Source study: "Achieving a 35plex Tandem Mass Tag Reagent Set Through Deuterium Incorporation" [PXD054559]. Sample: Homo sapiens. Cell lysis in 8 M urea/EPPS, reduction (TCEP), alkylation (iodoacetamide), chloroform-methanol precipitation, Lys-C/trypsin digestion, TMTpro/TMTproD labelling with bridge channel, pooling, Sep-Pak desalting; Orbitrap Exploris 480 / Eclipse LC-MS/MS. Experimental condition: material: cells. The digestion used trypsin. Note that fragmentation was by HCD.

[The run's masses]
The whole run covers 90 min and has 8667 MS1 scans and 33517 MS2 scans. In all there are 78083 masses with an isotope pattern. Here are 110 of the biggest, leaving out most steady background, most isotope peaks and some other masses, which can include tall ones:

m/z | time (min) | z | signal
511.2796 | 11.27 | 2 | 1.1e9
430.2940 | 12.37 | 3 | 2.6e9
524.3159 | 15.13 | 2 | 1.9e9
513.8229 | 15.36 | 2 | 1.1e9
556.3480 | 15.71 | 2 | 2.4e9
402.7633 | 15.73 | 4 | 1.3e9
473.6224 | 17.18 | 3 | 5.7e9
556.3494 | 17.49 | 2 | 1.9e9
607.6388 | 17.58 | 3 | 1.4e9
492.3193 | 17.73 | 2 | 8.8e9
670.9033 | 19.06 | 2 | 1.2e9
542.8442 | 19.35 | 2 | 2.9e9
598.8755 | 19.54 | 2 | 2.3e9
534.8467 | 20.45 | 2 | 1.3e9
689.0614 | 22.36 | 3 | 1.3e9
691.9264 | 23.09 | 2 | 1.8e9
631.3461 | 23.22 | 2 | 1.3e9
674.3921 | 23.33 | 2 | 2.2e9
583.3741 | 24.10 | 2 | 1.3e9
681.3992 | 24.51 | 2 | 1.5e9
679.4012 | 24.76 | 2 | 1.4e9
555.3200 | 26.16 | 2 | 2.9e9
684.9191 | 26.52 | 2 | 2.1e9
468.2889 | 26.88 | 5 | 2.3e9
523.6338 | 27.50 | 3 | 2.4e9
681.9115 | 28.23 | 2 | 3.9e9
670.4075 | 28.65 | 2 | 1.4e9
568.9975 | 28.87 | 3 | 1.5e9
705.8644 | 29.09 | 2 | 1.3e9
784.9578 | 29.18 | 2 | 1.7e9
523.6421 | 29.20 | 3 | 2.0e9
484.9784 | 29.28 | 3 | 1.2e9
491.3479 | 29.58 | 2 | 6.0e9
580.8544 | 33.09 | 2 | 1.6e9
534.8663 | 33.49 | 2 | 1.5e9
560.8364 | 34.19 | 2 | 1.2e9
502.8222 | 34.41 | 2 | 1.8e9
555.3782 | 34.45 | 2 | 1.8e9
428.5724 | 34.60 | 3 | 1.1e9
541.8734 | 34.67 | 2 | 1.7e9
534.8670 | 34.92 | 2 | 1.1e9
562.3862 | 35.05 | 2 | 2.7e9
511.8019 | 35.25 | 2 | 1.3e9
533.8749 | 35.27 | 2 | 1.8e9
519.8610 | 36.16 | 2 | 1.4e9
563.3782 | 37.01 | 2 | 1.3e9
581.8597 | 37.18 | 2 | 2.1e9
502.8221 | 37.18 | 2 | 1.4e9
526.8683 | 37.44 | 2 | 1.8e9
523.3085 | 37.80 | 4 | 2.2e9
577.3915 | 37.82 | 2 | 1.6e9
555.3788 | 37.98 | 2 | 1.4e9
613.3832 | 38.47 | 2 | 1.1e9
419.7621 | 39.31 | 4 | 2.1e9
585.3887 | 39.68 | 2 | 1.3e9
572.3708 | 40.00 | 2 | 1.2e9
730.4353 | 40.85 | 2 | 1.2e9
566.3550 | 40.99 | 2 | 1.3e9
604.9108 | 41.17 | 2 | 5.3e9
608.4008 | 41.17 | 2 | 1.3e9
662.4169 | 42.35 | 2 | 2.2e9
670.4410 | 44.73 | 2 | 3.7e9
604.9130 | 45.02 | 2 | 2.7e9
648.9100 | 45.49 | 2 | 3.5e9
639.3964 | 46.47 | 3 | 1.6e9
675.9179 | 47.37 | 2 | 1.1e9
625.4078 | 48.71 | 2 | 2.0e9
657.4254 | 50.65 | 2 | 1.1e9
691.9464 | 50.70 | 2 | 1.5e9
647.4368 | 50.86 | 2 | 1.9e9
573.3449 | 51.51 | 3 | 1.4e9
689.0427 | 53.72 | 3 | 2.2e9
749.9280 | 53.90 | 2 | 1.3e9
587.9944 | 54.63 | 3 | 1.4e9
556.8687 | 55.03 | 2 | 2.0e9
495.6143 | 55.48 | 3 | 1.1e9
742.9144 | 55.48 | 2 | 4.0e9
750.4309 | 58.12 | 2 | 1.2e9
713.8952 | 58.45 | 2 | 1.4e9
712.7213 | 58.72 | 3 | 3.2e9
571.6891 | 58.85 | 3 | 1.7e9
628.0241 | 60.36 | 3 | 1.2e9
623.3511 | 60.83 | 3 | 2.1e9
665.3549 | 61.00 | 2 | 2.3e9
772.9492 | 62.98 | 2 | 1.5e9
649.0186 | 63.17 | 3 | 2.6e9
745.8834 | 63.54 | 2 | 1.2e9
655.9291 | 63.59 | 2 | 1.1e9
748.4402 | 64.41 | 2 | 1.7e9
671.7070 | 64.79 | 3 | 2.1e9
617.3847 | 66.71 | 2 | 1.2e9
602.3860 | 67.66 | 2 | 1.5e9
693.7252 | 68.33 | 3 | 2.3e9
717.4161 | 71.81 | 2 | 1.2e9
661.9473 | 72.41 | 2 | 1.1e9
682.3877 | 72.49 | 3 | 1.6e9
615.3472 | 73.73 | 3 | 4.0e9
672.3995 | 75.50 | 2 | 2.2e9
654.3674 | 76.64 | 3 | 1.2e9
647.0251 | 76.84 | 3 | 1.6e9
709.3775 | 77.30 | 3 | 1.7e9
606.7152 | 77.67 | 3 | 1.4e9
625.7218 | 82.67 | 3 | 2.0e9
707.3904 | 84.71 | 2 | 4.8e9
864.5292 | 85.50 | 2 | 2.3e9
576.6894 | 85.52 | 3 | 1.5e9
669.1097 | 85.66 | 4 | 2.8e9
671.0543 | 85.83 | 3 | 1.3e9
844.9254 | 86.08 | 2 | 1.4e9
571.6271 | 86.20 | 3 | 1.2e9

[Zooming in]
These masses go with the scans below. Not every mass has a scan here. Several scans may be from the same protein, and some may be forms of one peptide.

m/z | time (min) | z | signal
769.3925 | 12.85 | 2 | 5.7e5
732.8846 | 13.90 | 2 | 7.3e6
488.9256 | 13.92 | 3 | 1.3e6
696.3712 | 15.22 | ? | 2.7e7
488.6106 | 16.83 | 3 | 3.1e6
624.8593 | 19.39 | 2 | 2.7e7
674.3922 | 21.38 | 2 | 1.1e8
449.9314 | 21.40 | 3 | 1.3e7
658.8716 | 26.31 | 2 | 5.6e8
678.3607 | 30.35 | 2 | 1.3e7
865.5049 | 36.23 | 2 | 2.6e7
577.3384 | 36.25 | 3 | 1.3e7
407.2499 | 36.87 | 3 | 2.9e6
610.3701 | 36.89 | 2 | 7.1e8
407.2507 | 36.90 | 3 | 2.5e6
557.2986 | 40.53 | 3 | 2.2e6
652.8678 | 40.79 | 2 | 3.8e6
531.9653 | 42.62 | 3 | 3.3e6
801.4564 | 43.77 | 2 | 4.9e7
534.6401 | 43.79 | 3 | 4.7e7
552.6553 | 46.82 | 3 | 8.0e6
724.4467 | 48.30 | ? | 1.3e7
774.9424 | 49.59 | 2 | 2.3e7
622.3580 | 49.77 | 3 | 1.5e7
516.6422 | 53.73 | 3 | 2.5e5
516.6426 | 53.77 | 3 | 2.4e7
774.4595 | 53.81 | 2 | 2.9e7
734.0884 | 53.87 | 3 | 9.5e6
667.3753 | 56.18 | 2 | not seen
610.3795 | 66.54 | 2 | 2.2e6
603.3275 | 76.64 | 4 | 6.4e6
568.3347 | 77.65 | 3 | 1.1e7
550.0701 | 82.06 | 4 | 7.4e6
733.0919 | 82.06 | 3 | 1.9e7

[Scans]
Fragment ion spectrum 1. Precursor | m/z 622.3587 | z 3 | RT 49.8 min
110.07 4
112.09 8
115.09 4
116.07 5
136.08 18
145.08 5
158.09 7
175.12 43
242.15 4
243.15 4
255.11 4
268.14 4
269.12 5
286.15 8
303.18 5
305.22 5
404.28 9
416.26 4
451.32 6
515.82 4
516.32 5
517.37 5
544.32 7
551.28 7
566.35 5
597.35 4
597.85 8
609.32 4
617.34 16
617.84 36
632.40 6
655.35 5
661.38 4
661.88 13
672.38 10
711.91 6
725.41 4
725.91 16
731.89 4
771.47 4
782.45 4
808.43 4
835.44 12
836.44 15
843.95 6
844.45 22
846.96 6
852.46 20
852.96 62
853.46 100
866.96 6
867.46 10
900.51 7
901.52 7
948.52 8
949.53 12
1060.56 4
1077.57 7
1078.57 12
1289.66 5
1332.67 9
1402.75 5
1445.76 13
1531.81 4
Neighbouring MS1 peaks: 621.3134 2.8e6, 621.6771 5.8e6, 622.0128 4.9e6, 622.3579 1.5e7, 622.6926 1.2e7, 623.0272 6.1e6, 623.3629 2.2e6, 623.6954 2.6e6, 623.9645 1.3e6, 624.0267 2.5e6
Interpretation: (+304.21)-VIDRELYQQLQR - 99%
Source protein: Plectin (PLEC, Q15149)
Explained peaks: y1 = 175.12 | y2 = 303.18 | y3 = 416.26 | y4 = 544.32 | y5 = 672.38 | y6 = 835.44 | y7 = 948.52 | y8 = 1077.57 | y9^2 = 617.34 | b1 = 404.28 | b2 = 517.37 | b3 = 632.40 | b6^2 = 515.82 | b7^2 = 597.35 | b8^2 = 661.38 | b9^2 = 725.41 | y1-NH3 = 158.09 | y2-NH3 = 286.15 | y5-NH3 = 655.35 | b4-NH3 = 771.47 | b5-NH3 = 900.51 | imm R-NH3 = 112.09 | imm Y = 136.08 | whole tag = 305.22 | b5-NH3+i = 901.52

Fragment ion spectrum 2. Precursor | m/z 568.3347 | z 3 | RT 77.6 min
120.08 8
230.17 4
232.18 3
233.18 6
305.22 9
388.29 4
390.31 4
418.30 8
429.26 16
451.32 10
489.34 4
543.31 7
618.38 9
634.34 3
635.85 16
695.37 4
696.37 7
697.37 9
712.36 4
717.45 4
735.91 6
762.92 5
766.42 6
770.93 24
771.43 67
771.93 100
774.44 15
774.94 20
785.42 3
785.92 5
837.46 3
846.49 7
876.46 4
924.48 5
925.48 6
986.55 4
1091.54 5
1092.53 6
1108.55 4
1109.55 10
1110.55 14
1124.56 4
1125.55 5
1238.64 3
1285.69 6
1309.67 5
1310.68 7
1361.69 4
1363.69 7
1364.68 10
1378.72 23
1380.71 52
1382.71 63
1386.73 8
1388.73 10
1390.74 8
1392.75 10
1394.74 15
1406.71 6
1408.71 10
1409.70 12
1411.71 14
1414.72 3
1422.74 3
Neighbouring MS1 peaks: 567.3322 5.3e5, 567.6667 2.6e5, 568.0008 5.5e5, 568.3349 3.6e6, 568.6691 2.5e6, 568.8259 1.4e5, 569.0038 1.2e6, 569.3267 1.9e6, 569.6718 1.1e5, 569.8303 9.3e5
Interpretation: unassigned

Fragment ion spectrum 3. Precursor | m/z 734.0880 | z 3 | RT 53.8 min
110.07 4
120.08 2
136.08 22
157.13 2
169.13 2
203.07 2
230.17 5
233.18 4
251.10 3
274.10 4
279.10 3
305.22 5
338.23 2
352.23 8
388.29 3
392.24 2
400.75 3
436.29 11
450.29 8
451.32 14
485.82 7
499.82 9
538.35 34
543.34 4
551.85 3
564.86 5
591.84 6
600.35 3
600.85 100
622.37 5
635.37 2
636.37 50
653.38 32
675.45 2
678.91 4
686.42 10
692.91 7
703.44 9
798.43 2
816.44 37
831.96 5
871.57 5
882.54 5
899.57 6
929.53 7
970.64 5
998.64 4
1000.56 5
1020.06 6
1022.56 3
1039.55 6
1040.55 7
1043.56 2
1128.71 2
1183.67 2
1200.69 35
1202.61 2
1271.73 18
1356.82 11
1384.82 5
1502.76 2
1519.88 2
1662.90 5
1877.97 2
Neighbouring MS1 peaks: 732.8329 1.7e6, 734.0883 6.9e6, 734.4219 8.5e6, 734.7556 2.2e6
Interpretation: (+304.21)-RLEPVVSDAIYDSK(+304.21) - 99%
Source protein: Nuclear factor NF-kappa-B p105 subunit (NFKB1, P19838)
Explained peaks: y1 = 451.32 | y2 = 538.35 | y3 = 653.38 | y4 = 816.44 | y5 = 929.53 | y6 = 1000.56 | b3 = 703.44 | b3^2 = 352.23 | b4^2 = 400.75 | b5 = 899.57 | b5^2 = 450.29 | b6 = 998.64 | b6^2 = 499.82 | b7^2 = 543.34 | b8 = 1200.69 | b8^2 = 600.85 | b9 = 1271.73 | b9^2 = 636.37 | b10 = 1384.82 | b10^2 = 692.91 | b12 = 1662.90 | b12^2 = 831.96 | y3-H2O = 635.37 | y4-H2O = 798.43 | b3-NH3 = 686.42 | b4-NH3^2 = 392.24 | b5-NH3 = 882.54 | b8-NH3 = 1183.67 | b8-H2O^2 = 591.84 | a3 = 675.45 | a5 = 871.57 | a6 = 970.64 | a10 = 1356.82 | int(SD) = 203.07 | int(YD-CO) = 251.10 | int(SDA) = 274.10 | int(YD) = 279.10 | imm Y = 136.08 | whole tag = 305.22

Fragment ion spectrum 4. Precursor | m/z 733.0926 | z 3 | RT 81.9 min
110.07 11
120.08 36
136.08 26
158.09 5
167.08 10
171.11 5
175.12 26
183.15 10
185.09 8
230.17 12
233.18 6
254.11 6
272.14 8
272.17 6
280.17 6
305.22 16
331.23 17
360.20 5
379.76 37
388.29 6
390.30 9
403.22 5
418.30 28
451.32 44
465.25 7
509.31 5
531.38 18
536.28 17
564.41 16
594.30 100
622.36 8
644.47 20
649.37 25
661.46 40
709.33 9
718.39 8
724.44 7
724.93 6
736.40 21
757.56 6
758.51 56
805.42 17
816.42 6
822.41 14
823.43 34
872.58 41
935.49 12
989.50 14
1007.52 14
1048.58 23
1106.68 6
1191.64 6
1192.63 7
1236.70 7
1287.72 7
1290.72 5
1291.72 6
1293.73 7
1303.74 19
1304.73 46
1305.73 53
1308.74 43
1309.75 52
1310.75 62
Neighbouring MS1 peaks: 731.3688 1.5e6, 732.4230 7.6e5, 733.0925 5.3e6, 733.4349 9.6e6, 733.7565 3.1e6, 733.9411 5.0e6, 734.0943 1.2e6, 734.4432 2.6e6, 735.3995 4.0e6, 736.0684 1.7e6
Interpretation: (+304.21)-C(+57.02)ALSSPSLAFTPPIK(+304.21) - 99%
Source protein: Nucleoporin NUP35 (NUP35, Q8NFH5)
Explained peaks: y1 = 451.32 | y2 = 564.41 | y3 = 661.46 | y3^2 = 331.23 | y4 = 758.51 | y4^2 = 379.76 | b1 = 465.25 | b2 = 536.28 | b3 = 649.37 | b4 = 736.40 | b5 = 823.43 | b7 = 1007.52 | b9 = 1191.64 | b4-H2O = 718.39 | b5-H2O = 805.42 | b7-H2O = 989.50 | imm F = 120.08 | whole tag = 305.22 | b9+i = 1192.63

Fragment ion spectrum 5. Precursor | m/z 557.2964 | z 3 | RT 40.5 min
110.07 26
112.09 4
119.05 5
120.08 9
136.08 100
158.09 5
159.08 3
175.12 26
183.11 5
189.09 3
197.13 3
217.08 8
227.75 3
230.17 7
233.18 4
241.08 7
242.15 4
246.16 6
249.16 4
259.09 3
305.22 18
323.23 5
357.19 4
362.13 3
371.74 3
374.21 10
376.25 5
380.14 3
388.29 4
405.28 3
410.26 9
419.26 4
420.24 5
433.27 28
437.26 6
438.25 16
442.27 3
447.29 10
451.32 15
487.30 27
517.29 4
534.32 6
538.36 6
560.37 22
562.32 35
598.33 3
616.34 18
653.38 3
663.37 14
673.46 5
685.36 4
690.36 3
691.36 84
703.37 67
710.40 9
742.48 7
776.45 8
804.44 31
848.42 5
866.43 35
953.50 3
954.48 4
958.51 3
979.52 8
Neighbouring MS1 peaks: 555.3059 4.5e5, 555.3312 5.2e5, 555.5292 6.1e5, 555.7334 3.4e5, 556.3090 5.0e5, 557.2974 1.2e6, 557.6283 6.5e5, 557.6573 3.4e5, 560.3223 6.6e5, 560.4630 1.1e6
Interpretation: (+304.21)-QEELYSELQAR - 99%
Source protein: Plectin (PLEC, Q15149)
Explained peaks: y1 = 175.12 | y2 = 246.16 | y3 = 374.21 | y4 = 487.30 | y5 = 616.34 | y6 = 703.37 | y7 = 866.43 | y8 = 979.52 | b1 = 433.27 | b2 = 562.32 | b3 = 691.36 | b4 = 804.44 | y1-NH3 = 158.09 | y3-NH3 = 357.19 | y5-H2O = 598.33 | y6-H2O = 685.36 | y7-H2O = 848.42 | a1 = 405.28 | a2 = 534.32 | a3 = 663.37 | a4 = 776.45 | int(SE-CO) = 189.09 | int(SE) = 217.08 | int(EE-H2O) = 241.08 | int(LQ) = 242.15 | int(EE) = 259.09 | int(YSE-H2O) = 362.13 | int(YSE) = 380.14 | imm R-NH3 = 112.09 | imm Y = 136.08 | whole tag = 305.22

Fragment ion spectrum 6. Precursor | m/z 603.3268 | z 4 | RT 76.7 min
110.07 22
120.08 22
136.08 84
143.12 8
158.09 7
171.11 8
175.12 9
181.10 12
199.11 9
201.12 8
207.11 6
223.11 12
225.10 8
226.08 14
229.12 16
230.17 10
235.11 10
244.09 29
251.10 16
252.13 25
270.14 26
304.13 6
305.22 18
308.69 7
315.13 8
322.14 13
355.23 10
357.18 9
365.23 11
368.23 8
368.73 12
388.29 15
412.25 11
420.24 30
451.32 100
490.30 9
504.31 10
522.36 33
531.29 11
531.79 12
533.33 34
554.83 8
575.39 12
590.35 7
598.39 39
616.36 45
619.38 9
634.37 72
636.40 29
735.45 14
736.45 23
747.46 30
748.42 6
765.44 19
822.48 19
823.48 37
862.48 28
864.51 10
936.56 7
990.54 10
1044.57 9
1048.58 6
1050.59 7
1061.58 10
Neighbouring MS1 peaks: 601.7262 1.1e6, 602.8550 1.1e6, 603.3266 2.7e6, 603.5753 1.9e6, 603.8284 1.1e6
Interpretation: (+304.21)-DLTLDQAYSYAVENAK(+304.21) picked at isotope +1 - 99%
Source protein: Tryptophan--tRNA ligase, cytoplasmic (WARS1, P23381)
Explained peaks: y1 = 451.32 | y2 = 522.36 | y3 = 636.40 | y4 = 765.44 | y5 = 864.51 | b1 = 420.24 | b2 = 533.33 | b3 = 634.37 | b4 = 747.46 | b5 = 862.48 | b6 = 990.54 | b7 = 1061.58 | y3-NH3 = 619.38 | y4-NH3 = 748.42 | b3-H2O = 616.36 | int(AV-CO) = 143.12 | int(AV) = 171.11 | int(LD-CO) = 201.12 | int(AY-CO) = 207.11 | int(YS-CO) = 223.11 | int(LD) = 229.12 | int(AY) = 235.11 | int(DQ) = 244.09 | int(YS) = 251.10 | int(AYS-H2O) = 304.13 | int(DQA) = 315.13 | int(AYS) = 322.14 | int(LDQ) = 357.18 | imm Y = 136.08 | whole tag = 305.22

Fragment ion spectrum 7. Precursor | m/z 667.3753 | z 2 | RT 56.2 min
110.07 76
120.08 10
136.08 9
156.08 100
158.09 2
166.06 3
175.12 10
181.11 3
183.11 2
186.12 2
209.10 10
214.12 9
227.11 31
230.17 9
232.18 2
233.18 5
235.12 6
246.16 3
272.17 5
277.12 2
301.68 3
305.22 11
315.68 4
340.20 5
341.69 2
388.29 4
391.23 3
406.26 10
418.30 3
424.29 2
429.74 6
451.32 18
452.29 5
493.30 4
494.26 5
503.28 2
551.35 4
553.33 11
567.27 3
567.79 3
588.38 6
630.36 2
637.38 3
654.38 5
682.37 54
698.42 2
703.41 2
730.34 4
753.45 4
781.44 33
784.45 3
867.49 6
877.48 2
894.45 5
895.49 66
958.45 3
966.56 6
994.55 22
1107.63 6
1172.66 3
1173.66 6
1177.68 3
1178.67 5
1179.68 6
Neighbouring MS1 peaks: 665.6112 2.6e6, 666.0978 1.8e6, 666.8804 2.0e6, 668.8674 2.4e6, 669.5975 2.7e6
Interpretation: (+304.21)-TFEVNVLAH - 99%
Source protein: Estradiol 17-beta-dehydrogenase 11 (HSD17B11, Q8NBQ5)
Explained peaks: y1 = 156.08 | y2 = 227.11 | y3 = 340.20 | b1 = 406.26 | b2 = 553.33 | b3 = 682.37 | b4 = 781.44 | b5 = 895.49 | b6 = 994.55 | b7 = 1107.63 | b8 = 1178.67 | y2-H2O = 209.10 | b5-H2O = 877.48 | a3 = 654.38 | a4 = 753.45 | a5 = 867.49 | a6 = 966.56 | int(VN-CO) = 186.12 | int(VN) = 214.12 | int(FE) = 277.12 | imm H = 110.07 | imm F = 120.08 | whole tag = 305.22 | b8+i = 1179.68

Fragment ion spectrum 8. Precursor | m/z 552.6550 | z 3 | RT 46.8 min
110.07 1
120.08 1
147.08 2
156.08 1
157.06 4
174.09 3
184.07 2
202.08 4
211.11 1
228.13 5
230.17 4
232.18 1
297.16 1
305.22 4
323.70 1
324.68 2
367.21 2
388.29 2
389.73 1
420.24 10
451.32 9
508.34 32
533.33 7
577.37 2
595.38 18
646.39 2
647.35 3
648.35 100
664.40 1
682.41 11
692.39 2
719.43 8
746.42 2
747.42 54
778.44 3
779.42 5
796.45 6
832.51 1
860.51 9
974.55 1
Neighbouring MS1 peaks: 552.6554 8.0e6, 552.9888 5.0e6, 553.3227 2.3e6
Interpretation: (+304.21)-DIDVLNSSGK(+304.21) - 99%
Source protein: SWI/SNF-related matrix-associated actin-dependent regulator of chromatin subfamily A member 1 (SMARCA1, P28370)
Explained peaks: y1 = 451.32 | y2 = 508.34 | y3 = 595.38 | y4 = 682.41 | y5 = 796.45 | b1 = 420.24 | b2 = 533.33 | b3 = 648.35 | b4 = 747.42 | b5 = 860.51 | b6 = 974.55 | y3-H2O = 577.37 | y4-H2O = 664.40 | y5-H2O = 778.44 | y5-NH3 = 779.42 | y5-H2O^2 = 389.73 | a4 = 719.43 | a5 = 832.51 | int(NS-CO) = 174.09 | int(NS-H2O) = 184.07 | int(NS) = 202.08 | int(LN) = 228.13 | whole tag = 305.22

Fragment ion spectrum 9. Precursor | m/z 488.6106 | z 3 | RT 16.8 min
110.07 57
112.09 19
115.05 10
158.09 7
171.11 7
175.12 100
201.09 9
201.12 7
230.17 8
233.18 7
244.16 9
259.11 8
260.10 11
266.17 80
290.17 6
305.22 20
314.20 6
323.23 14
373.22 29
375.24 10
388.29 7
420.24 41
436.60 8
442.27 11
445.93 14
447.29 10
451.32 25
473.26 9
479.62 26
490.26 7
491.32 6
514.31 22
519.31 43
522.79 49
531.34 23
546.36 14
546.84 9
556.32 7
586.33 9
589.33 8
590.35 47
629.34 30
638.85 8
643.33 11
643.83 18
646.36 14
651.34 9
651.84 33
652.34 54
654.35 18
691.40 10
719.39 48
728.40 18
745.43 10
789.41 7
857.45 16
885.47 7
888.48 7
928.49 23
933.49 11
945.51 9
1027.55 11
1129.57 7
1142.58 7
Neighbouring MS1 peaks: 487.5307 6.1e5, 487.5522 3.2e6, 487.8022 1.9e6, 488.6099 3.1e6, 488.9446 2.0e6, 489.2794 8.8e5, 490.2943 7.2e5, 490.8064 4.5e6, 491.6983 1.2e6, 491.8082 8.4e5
Interpretation: (+304.21)-DVAEVDTVRR - 99%
Source protein: Plectin (PLEC, Q15149)
Explained peaks: y1 = 175.12 | y4 = 531.34 | y4^2 = 266.17 | y5 = 646.36 | y6 = 745.43 | y6^2 = 373.22 | y8 = 945.51 | y8^2 = 473.26 | y9^2 = 522.79 | b1 = 420.24 | b2 = 519.31 | b3 = 590.35 | b4 = 719.39 | b6 = 933.49 | y1-NH3 = 158.09 | y2-NH3 = 314.20 | y4-NH3 = 514.31 | y5-NH3 = 629.34 | y6-NH3 = 728.40 | y7-NH3 = 857.45 | y8-NH3 = 928.49 | y9-NH3 = 1027.55 | a2 = 491.32 | int(VA) = 171.11 | int(AE) = 201.09 | int(TV) = 201.12 | imm R-NH3 = 112.09 | whole tag = 305.22

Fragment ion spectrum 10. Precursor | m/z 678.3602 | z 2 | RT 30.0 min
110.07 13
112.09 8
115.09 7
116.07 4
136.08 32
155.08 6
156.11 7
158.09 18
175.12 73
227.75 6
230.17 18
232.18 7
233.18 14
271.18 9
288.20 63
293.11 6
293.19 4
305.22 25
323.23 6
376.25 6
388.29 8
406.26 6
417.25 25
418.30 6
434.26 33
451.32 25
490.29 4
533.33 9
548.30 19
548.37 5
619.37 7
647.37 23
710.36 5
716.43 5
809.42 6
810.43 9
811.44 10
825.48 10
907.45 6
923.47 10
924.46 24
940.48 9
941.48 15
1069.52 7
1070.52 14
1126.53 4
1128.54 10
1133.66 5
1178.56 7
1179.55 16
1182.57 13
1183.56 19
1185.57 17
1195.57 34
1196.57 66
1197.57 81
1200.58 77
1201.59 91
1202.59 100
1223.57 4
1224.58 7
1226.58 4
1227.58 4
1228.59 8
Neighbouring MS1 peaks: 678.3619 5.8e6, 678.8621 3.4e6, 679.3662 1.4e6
Interpretation: (+304.21)-ENVYEELR - 99%
Source protein: SWI/SNF-related matrix-associated actin-dependent regulator of chromatin subfamily A member 1 (SMARCA1, P28370)
Explained peaks: y1 = 175.12 | y2 = 288.20 | y3 = 417.25 | b1 = 434.26 | b2 = 548.30 | b3 = 647.37 | b4 = 810.43 | y1-NH3 = 158.09 | y2-NH3 = 271.18 | a1 = 406.26 | a3 = 619.37 | imm R-NH3 = 112.09 | imm Y = 136.08 | whole tag = 305.22

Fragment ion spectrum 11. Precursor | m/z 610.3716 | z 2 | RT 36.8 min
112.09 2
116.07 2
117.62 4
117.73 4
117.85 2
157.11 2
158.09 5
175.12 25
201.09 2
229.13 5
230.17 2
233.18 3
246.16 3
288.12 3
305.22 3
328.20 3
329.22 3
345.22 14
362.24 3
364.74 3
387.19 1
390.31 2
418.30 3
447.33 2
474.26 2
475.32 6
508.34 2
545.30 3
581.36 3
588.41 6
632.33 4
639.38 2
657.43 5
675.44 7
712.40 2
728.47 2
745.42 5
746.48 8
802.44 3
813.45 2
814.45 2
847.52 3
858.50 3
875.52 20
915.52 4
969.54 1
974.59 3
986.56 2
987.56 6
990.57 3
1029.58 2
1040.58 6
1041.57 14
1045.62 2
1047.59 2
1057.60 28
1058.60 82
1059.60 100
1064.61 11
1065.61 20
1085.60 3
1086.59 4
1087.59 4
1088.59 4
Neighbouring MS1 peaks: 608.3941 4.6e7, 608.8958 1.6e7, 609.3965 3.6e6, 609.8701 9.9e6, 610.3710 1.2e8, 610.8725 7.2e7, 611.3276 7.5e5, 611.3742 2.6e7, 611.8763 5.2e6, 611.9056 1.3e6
Interpretation: (+304.21)-GLLSAEVAR - 99%
Source protein: Plectin (PLEC, Q15149)
Explained peaks: y1 = 175.12 | y2 = 246.16 | y3 = 345.22 | y4 = 474.26 | y5 = 545.30 | y6 = 632.33 | y7 = 745.42 | y8 = 858.50 | b1 = 362.24 | b2 = 475.32 | b3 = 588.41 | b4 = 675.44 | b5 = 746.48 | b6 = 875.52 | b7 = 974.59 | b8 = 1045.62 | y1-H2O = 157.11 | y1-NH3 = 158.09 | y2-NH3 = 229.13 | y3-NH3 = 328.20 | b4-H2O = 657.43 | b5-H2O = 728.47 | a2 = 447.33 | a6 = 847.52 | int(SAE) = 288.12 | int(SAEV) = 387.19 | imm R-NH3 = 112.09 | whole tag = 305.22

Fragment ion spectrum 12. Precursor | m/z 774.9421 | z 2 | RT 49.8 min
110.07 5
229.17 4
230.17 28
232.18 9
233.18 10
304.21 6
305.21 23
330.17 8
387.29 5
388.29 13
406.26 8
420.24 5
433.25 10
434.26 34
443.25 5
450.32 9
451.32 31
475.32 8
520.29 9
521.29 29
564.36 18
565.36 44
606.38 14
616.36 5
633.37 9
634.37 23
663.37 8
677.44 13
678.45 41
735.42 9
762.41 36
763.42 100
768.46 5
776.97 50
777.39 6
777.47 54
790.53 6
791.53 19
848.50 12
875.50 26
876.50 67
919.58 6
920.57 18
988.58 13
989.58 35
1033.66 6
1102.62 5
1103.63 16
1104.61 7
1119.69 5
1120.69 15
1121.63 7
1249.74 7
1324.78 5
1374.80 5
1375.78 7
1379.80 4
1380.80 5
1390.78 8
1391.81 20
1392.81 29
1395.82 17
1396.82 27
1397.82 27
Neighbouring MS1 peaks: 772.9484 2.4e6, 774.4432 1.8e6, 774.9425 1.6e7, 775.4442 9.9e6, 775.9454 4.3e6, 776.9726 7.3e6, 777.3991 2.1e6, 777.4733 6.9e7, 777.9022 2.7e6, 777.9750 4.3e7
Interpretation: unidentified

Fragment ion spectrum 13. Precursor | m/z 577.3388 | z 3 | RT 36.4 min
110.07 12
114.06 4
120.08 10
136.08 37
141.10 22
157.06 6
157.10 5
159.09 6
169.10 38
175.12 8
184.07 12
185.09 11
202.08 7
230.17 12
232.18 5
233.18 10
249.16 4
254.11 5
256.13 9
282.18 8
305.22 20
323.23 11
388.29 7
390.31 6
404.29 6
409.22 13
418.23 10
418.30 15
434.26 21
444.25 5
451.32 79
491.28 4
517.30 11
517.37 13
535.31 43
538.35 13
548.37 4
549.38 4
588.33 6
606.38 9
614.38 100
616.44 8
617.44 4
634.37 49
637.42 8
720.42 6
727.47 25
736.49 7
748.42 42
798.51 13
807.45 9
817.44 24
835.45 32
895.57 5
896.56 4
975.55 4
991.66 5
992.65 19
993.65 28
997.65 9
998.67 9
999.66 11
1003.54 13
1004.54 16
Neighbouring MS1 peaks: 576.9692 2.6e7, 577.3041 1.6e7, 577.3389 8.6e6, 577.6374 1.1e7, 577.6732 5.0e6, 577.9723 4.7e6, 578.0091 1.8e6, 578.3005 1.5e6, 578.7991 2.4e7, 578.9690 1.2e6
Interpretation: (+304.21)-ETVNSPAIYK(+304.21) - 99%
Source protein: Probable U3 small nucleolar RNA-associated protein 11 (UTP11, Q9Y3A2)
Explained peaks: y1 = 451.32 | y2 = 614.38 | y3 = 727.47 | y4 = 798.51 | b1 = 434.26 | b2 = 535.31 | b3 = 634.37 | b4 = 748.42 | b5 = 835.45 | b7 = 1003.54 | b2-H2O = 517.30 | b5-H2O = 817.44 | a3 = 606.38 | a4 = 720.42 | a5 = 807.45 | a7 = 975.55 | int(PA-CO) = 141.10 | int(SP-CO) = 157.10 | int(PA) = 169.10 | int(NS-H2O) = 184.07 | int(SP) = 185.09 | int(NS) = 202.08 | int(SPA) = 256.13 | int(PAI) = 282.18 | imm Y = 136.08 | whole tag = 305.22 | b7+i = 1004.54

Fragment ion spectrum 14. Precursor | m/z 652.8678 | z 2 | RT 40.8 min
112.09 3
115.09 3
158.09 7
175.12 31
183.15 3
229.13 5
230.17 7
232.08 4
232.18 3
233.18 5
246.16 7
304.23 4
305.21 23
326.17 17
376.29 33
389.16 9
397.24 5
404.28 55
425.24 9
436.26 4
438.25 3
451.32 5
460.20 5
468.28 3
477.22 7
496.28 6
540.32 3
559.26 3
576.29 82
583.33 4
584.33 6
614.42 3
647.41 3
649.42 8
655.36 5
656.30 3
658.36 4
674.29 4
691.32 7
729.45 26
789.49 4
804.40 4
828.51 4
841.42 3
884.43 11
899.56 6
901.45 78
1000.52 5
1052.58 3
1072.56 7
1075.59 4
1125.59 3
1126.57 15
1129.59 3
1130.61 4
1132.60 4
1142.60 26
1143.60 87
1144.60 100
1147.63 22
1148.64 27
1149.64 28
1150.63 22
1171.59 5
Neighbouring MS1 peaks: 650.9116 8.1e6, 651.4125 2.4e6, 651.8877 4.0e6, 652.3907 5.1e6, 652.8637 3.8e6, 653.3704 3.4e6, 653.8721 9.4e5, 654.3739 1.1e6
Interpretation: (+304.21)-VPLDVAC(+57.02)AR - 99%
Source protein: Plectin (PLEC, Q15149)
Explained peaks: y1 = 175.12 | y2 = 246.16 | y4 = 477.22 | y5 = 576.29 | y6 = 691.32 | y7 = 804.40 | y8 = 901.45 | b1 = 404.28 | b3 = 614.42 | b4 = 729.45 | b5 = 828.51 | b6 = 899.56 | b8 = 1130.61 | y1-NH3 = 158.09 | y2-NH3 = 229.13 | y3-NH3 = 389.16 | y4-NH3 = 460.20 | y5-NH3 = 559.26 | y6-NH3 = 674.29 | y8-NH3 = 884.43 | a1 = 376.29 | int(AC(+57.02)) = 232.08 | int(PLD) = 326.17 | int(PLDV) = 425.24 | int(PLDVA) = 496.28 | imm R-NH3 = 112.09 | whole tag = 305.21

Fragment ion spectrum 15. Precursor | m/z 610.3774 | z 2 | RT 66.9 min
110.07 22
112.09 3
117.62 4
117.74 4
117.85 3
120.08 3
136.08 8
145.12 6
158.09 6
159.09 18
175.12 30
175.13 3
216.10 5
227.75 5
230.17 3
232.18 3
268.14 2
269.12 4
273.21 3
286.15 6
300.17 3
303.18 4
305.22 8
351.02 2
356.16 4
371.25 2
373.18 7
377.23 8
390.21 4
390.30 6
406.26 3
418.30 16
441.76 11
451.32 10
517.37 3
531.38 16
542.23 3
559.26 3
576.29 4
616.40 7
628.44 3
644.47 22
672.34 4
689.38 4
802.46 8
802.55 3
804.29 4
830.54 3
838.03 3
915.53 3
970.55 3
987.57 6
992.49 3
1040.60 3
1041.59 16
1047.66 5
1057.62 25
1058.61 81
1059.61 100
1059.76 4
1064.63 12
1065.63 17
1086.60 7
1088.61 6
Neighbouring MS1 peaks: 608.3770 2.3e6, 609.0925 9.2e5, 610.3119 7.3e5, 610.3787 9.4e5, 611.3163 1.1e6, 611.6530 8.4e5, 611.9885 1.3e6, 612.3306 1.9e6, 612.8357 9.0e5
Interpretation: (+304.21)-LLLWSQR - 99%
Source protein: Plectin (PLEC, Q15149)
Explained peaks: y1 = 175.12 | y2 = 303.18 | y3 = 390.21 | y4 = 576.29 | y5 = 689.38 | y6 = 802.46 | b1 = 418.30 | b2 = 531.38 | b3 = 644.47 | b4 = 830.54 | y1-NH3 = 158.09 | y2-NH3 = 286.15 | y3-NH3 = 373.18 | y4-NH3 = 559.26 | y5-NH3 = 672.34 | a1 = 390.30 | a4 = 802.55 | imm R-NH3 = 112.09 | imm W = 159.09 | whole tag = 305.22

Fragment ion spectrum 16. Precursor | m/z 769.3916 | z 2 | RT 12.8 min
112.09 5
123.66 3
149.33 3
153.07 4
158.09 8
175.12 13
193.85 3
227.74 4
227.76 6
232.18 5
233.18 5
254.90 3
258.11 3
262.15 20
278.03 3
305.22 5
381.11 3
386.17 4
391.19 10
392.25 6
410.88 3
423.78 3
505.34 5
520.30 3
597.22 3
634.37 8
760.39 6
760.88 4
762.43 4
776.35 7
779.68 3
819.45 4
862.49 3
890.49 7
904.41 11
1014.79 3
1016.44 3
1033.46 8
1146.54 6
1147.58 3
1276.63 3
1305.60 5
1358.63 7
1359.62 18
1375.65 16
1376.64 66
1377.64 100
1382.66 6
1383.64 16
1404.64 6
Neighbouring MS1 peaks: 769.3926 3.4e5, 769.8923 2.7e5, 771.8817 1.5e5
Interpretation: (+304.21)-SLEQGAQEESR - 99%
Source protein: Plectin (PLEC, Q15149)
Explained peaks: y1 = 175.12 | y2 = 262.15 | y3 = 391.19 | y7 = 776.35 | y8 = 904.41 | y9 = 1033.46 | y10 = 1146.54 | b1 = 392.25 | b2 = 505.34 | b3 = 634.37 | b4 = 762.43 | b5 = 819.45 | b6 = 890.49 | b8 = 1147.58 | b9 = 1276.63 | y1-NH3 = 158.09 | a6 = 862.49 | precursor-H2O^2 = 760.39 | precursor-NH3^2 = 760.88 | int(EQGA) = 386.17 | imm R-NH3 = 112.09 | whole tag = 305.22

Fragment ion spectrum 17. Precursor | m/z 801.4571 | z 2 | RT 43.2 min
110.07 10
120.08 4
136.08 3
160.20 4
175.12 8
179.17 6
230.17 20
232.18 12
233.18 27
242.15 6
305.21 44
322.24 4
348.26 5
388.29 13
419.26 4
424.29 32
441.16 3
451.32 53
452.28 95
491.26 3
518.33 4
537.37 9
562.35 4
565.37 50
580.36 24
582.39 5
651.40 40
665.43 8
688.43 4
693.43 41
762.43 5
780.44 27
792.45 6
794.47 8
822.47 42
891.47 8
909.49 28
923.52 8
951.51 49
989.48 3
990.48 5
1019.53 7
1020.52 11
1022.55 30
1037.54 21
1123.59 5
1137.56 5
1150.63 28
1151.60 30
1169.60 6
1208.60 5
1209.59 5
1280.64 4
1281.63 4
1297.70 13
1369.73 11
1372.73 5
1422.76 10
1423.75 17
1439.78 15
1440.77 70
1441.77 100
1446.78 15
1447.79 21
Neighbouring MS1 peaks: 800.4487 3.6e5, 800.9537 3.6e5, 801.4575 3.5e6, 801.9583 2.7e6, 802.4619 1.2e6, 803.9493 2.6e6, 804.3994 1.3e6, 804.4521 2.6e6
Interpretation: (+304.21)-FLQEEAEK(+304.21) - 99%
Source protein: Plectin (PLEC, Q15149)
Explained peaks: y1 = 451.32 | y2 = 580.36 | y3 = 651.40 | y4 = 780.44 | y5 = 909.49 | y6 = 1037.54 | y7 = 1150.63 | b1 = 452.28 | b2 = 565.37 | b3 = 693.43 | b4 = 822.47 | b5 = 951.51 | b6 = 1022.55 | b7 = 1151.60 | y2-H2O = 562.35 | y4-H2O = 762.43 | y5-H2O = 891.47 | y6-H2O = 1019.53 | y6-NH3 = 1020.52 | a1 = 424.29 | a2 = 537.37 | a3 = 665.43 | a4 = 794.47 | a5 = 923.52 | a7 = 1123.59 | precursor-H2O^2 = 792.45 | int(LQ) = 242.15 | imm F = 120.08 | whole tag = 305.21

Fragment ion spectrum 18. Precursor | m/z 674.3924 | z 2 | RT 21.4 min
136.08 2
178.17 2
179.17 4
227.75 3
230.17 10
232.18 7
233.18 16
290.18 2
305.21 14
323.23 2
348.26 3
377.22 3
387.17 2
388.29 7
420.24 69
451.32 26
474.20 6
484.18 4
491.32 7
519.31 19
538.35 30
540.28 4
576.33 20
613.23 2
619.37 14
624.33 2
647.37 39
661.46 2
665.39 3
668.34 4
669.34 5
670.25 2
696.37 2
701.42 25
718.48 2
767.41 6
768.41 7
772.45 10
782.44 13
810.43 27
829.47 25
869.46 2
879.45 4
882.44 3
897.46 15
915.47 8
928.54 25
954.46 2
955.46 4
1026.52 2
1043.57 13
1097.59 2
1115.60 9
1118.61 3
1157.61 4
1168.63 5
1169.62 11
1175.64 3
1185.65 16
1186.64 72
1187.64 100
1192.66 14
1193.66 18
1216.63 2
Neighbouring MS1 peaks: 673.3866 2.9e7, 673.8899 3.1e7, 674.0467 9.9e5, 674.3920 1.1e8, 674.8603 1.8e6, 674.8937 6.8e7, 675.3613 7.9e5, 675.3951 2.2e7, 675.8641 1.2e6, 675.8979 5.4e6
Interpretation: (+304.21)-DVGAYSK(+304.21) - 99%
Source protein: Plectin (PLEC, Q15149)
Explained peaks: y1 = 451.32 | y2 = 538.35 | y3 = 701.42 | y4 = 772.45 | y5 = 829.47 | y6 = 928.54 | b1 = 420.24 | b2 = 519.31 | b3 = 576.33 | b4 = 647.37 | b5 = 810.43 | b6 = 897.46 | b6-H2O = 879.45 | a2 = 491.32 | a4 = 619.37 | a5 = 782.44 | a6 = 869.46 | precursor-H2O^2 = 665.39 | imm Y = 136.08 | whole tag = 305.21

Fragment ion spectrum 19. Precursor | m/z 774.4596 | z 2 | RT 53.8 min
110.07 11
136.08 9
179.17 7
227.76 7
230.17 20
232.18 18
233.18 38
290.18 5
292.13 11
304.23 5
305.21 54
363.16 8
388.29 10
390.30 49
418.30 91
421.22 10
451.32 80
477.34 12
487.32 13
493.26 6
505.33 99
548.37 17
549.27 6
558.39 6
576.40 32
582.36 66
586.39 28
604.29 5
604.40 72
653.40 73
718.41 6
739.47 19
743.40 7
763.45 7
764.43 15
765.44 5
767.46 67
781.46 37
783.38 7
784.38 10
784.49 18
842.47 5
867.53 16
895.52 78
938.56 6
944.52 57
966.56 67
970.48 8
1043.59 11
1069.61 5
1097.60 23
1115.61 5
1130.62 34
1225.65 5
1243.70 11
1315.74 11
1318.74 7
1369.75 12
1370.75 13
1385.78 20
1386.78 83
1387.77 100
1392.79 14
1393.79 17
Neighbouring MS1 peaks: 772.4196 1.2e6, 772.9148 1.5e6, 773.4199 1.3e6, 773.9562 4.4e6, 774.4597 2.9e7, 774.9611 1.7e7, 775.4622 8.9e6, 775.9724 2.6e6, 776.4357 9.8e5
Interpretation: (+304.21)-LSVYQAMK(+304.21) - 99%
Source protein: Plectin (PLEC, Q15149)
Explained peaks: y1 = 451.32 | y2 = 582.36 | y3 = 653.40 | y4 = 781.46 | y5 = 944.52 | y6 = 1043.59 | y7 = 1130.62 | b1 = 418.30 | b2 = 505.33 | b3 = 604.40 | b4 = 767.46 | b5 = 895.52 | b6 = 966.56 | b7 = 1097.60 | y4-H2O = 763.45 | y4-NH3 = 764.43 | b2-H2O = 487.32 | b3-H2O = 586.39 | a1 = 390.30 | a2 = 477.34 | a3 = 576.40 | a4 = 739.47 | a5 = 867.53 | a6 = 938.56 | a7 = 1069.61 | int(YQ) = 292.13 | int(YQA) = 363.16 | imm Y = 136.08 | whole tag = 305.21

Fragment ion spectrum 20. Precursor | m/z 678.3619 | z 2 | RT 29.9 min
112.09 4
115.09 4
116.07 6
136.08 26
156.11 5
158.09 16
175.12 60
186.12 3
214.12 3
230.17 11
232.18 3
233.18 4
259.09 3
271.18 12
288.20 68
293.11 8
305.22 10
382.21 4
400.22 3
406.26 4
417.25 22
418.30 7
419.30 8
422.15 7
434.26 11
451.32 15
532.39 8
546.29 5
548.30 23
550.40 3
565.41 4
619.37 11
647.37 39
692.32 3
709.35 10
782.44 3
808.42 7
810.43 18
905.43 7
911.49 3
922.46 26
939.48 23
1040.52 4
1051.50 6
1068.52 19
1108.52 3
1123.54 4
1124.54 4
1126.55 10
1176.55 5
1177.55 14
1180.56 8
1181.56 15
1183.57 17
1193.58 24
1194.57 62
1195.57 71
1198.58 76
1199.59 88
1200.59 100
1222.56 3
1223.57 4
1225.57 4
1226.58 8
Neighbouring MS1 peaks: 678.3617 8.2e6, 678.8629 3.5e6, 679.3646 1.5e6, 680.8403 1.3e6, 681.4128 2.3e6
Same precursor as scan 10 and at about the same time. Recurring here: scan 10's b1, b2, b3, b4, y1, y2 and y3.
Interpretation: (+304.21)-ENVYEELR - 99%
Source protein: SWI/SNF-related matrix-associated actin-dependent regulator of chromatin subfamily A member 1 (SMARCA1, P28370)
Explained peaks: y1 = 175.12 | y2 = 288.20 | y3 = 417.25 | y4 = 546.29 | y5 = 709.35 | y6 = 808.42 | y7 = 922.46 | b1 = 434.26 | b2 = 548.30 | b3 = 647.37 | b4 = 810.43 | b5 = 939.48 | b6 = 1068.52 | y1-NH3 = 158.09 | y2-NH3 = 271.18 | y3-NH3 = 400.22 | y5-NH3 = 692.32 | y7-NH3 = 905.43 | b6-NH3 = 1051.50 | a1 = 406.26 | a3 = 619.37 | a4 = 782.44 | a6 = 1040.52 | int(YEE) = 422.15 | imm R-NH3 = 112.09 | imm Y = 136.08 | whole tag = 305.22

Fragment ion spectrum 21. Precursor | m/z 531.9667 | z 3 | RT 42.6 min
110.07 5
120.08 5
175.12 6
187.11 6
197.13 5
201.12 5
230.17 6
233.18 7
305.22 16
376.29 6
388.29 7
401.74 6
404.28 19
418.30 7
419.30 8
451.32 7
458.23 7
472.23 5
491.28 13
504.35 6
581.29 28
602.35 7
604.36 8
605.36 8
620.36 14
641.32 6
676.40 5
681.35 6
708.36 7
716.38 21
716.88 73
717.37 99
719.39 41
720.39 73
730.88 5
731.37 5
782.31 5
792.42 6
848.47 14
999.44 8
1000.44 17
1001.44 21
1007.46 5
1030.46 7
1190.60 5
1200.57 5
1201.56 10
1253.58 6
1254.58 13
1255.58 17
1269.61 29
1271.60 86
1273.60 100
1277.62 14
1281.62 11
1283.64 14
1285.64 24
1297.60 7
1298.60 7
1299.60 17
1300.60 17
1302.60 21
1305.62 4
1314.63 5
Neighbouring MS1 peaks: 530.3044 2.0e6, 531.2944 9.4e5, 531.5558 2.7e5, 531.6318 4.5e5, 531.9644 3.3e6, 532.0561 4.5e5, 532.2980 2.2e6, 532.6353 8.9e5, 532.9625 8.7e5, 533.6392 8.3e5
Interpretation: no confident match

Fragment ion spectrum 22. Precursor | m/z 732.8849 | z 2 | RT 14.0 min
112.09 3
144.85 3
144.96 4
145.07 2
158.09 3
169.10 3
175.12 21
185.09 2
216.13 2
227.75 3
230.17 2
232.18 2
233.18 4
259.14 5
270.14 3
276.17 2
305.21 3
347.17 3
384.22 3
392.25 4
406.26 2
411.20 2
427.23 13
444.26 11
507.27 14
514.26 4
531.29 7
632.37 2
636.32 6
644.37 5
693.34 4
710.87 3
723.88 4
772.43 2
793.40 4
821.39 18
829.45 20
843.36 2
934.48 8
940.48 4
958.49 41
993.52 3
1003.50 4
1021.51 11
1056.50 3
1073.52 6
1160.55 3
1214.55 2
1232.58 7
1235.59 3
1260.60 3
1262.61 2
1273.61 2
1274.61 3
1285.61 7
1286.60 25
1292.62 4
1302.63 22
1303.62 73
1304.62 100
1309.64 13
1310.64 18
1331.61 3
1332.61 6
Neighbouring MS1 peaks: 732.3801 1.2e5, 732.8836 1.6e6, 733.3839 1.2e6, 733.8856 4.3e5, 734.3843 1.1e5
Interpretation: (+304.21)-SDEGQLSPATR - 99%
Source protein: Plectin (PLEC, Q15149)
Explained peaks: y1 = 175.12 | y2 = 276.17 | y4 = 444.26 | y5 = 531.29 | y6 = 644.37 | y7 = 772.43 | y8 = 829.45 | y9 = 958.49 | y10 = 1073.52 | b1 = 392.25 | b2 = 507.27 | b3 = 636.32 | b4 = 693.34 | b5 = 821.39 | b6 = 934.48 | b7 = 1021.51 | y1-NH3 = 158.09 | y2-NH3 = 259.14 | y4-NH3 = 427.23 | y5-NH3 = 514.26 | y9-H2O = 940.48 | y10-NH3 = 1056.50 | b7-H2O = 1003.50 | b10-NH3 = 1273.61 | a5 = 793.40 | a7 = 993.52 | precursor-H2O^2 = 723.88 | int(PAT) = 270.14 | imm R-NH3 = 112.09 | whole tag = 305.21

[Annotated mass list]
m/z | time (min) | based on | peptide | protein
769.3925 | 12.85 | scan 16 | (+304.21)-SLEQGAQEESR | PLEC
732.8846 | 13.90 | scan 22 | (+304.21)-SDEGQLSPATR | PLEC
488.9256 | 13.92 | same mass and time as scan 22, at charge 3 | (+304.21)-SDEGQLSPATR | PLEC
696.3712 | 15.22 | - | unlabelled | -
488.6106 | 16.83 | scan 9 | (+304.21)-DVAEVDTVRR | PLEC
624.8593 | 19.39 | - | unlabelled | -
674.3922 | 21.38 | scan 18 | (+304.21)-DVGAYSK(+304.21) | PLEC
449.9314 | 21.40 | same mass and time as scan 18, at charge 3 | (+304.21)-DVGAYSK(+304.21) | PLEC
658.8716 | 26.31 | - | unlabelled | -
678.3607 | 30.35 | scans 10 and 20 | (+304.21)-ENVYEELR | SMARCA1
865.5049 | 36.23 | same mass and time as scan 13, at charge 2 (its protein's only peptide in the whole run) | (+304.21)-ETVNSPAIYK(+304.21) | UTP11 (rests on one peptide)
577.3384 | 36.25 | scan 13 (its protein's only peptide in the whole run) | (+304.21)-ETVNSPAIYK(+304.21) | UTP11 (rests on one peptide)
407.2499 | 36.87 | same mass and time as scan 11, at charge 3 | (+304.21)-GLLSAEVAR | PLEC
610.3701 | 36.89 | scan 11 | (+304.21)-GLLSAEVAR | PLEC
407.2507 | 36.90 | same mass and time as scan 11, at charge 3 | (+304.21)-GLLSAEVAR | PLEC
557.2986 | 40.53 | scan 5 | (+304.21)-QEELYSELQAR | PLEC
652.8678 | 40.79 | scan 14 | (+304.21)-VPLDVAC(+57.02)AR | PLEC
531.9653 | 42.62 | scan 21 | unlabelled | -
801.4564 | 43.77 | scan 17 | (+304.21)-FLQEEAEK(+304.21) | PLEC
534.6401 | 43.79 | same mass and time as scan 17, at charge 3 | (+304.21)-FLQEEAEK(+304.21) | PLEC
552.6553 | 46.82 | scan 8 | (+304.21)-DIDVLNSSGK(+304.21) | SMARCA1
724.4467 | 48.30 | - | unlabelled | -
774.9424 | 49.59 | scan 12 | unlabelled | -
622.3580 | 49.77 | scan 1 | (+304.21)-VIDRELYQQLQR | PLEC
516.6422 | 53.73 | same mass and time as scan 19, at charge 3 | (+304.21)-LSVYQAMK(+304.21) | PLEC
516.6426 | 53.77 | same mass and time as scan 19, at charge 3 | (+304.21)-LSVYQAMK(+304.21) | PLEC
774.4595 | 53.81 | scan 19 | (+304.21)-LSVYQAMK(+304.21) | PLEC
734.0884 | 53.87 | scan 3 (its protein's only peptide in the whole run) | (+304.21)-RLEPVVSDAIYDSK(+304.21) | NFKB1 (rests on one peptide)
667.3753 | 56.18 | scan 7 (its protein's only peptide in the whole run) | (+304.21)-TFEVNVLAH | HSD17B11 (rests on one peptide)
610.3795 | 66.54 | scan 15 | (+304.21)-LLLWSQR | PLEC
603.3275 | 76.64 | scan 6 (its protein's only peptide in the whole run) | (+304.21)-DLTLDQAYSYAVENAK(+304.21) picked at isotope +1 | WARS1 (rests on one peptide)
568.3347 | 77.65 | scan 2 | unlabelled | -
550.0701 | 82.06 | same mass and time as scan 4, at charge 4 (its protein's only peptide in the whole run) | (+304.21)-C(+57.02)ALSSPSLAFTPPIK(+304.21) | NUP35 (rests on one peptide)
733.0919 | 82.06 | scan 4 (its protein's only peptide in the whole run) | (+304.21)-C(+57.02)ALSSPSLAFTPPIK(+304.21) | NUP35 (rests on one peptide)

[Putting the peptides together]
- Scans 1, 5, 9, 11, 14, 15, 16, 17, 18, 19 and 22: 11 peptides of Plectin (PLEC, Q15149). These scans cover residues 301-307, 714-724, 1108-1118, 2402-2409, 3128-3139, 3146-3155, 3289-3297, 3358-3368, 3850-3858, 4084-4091 and 4564-4570 of its 4684 residues.
- Scans 8, 10 and 20: 2 peptides of SWI/SNF-related matrix-associated actin-dependent regulator of chromatin subfamily A member 1 (SMARCA1, P28370). These scans cover residues 434-443 and 970-977 of its 1042 residues.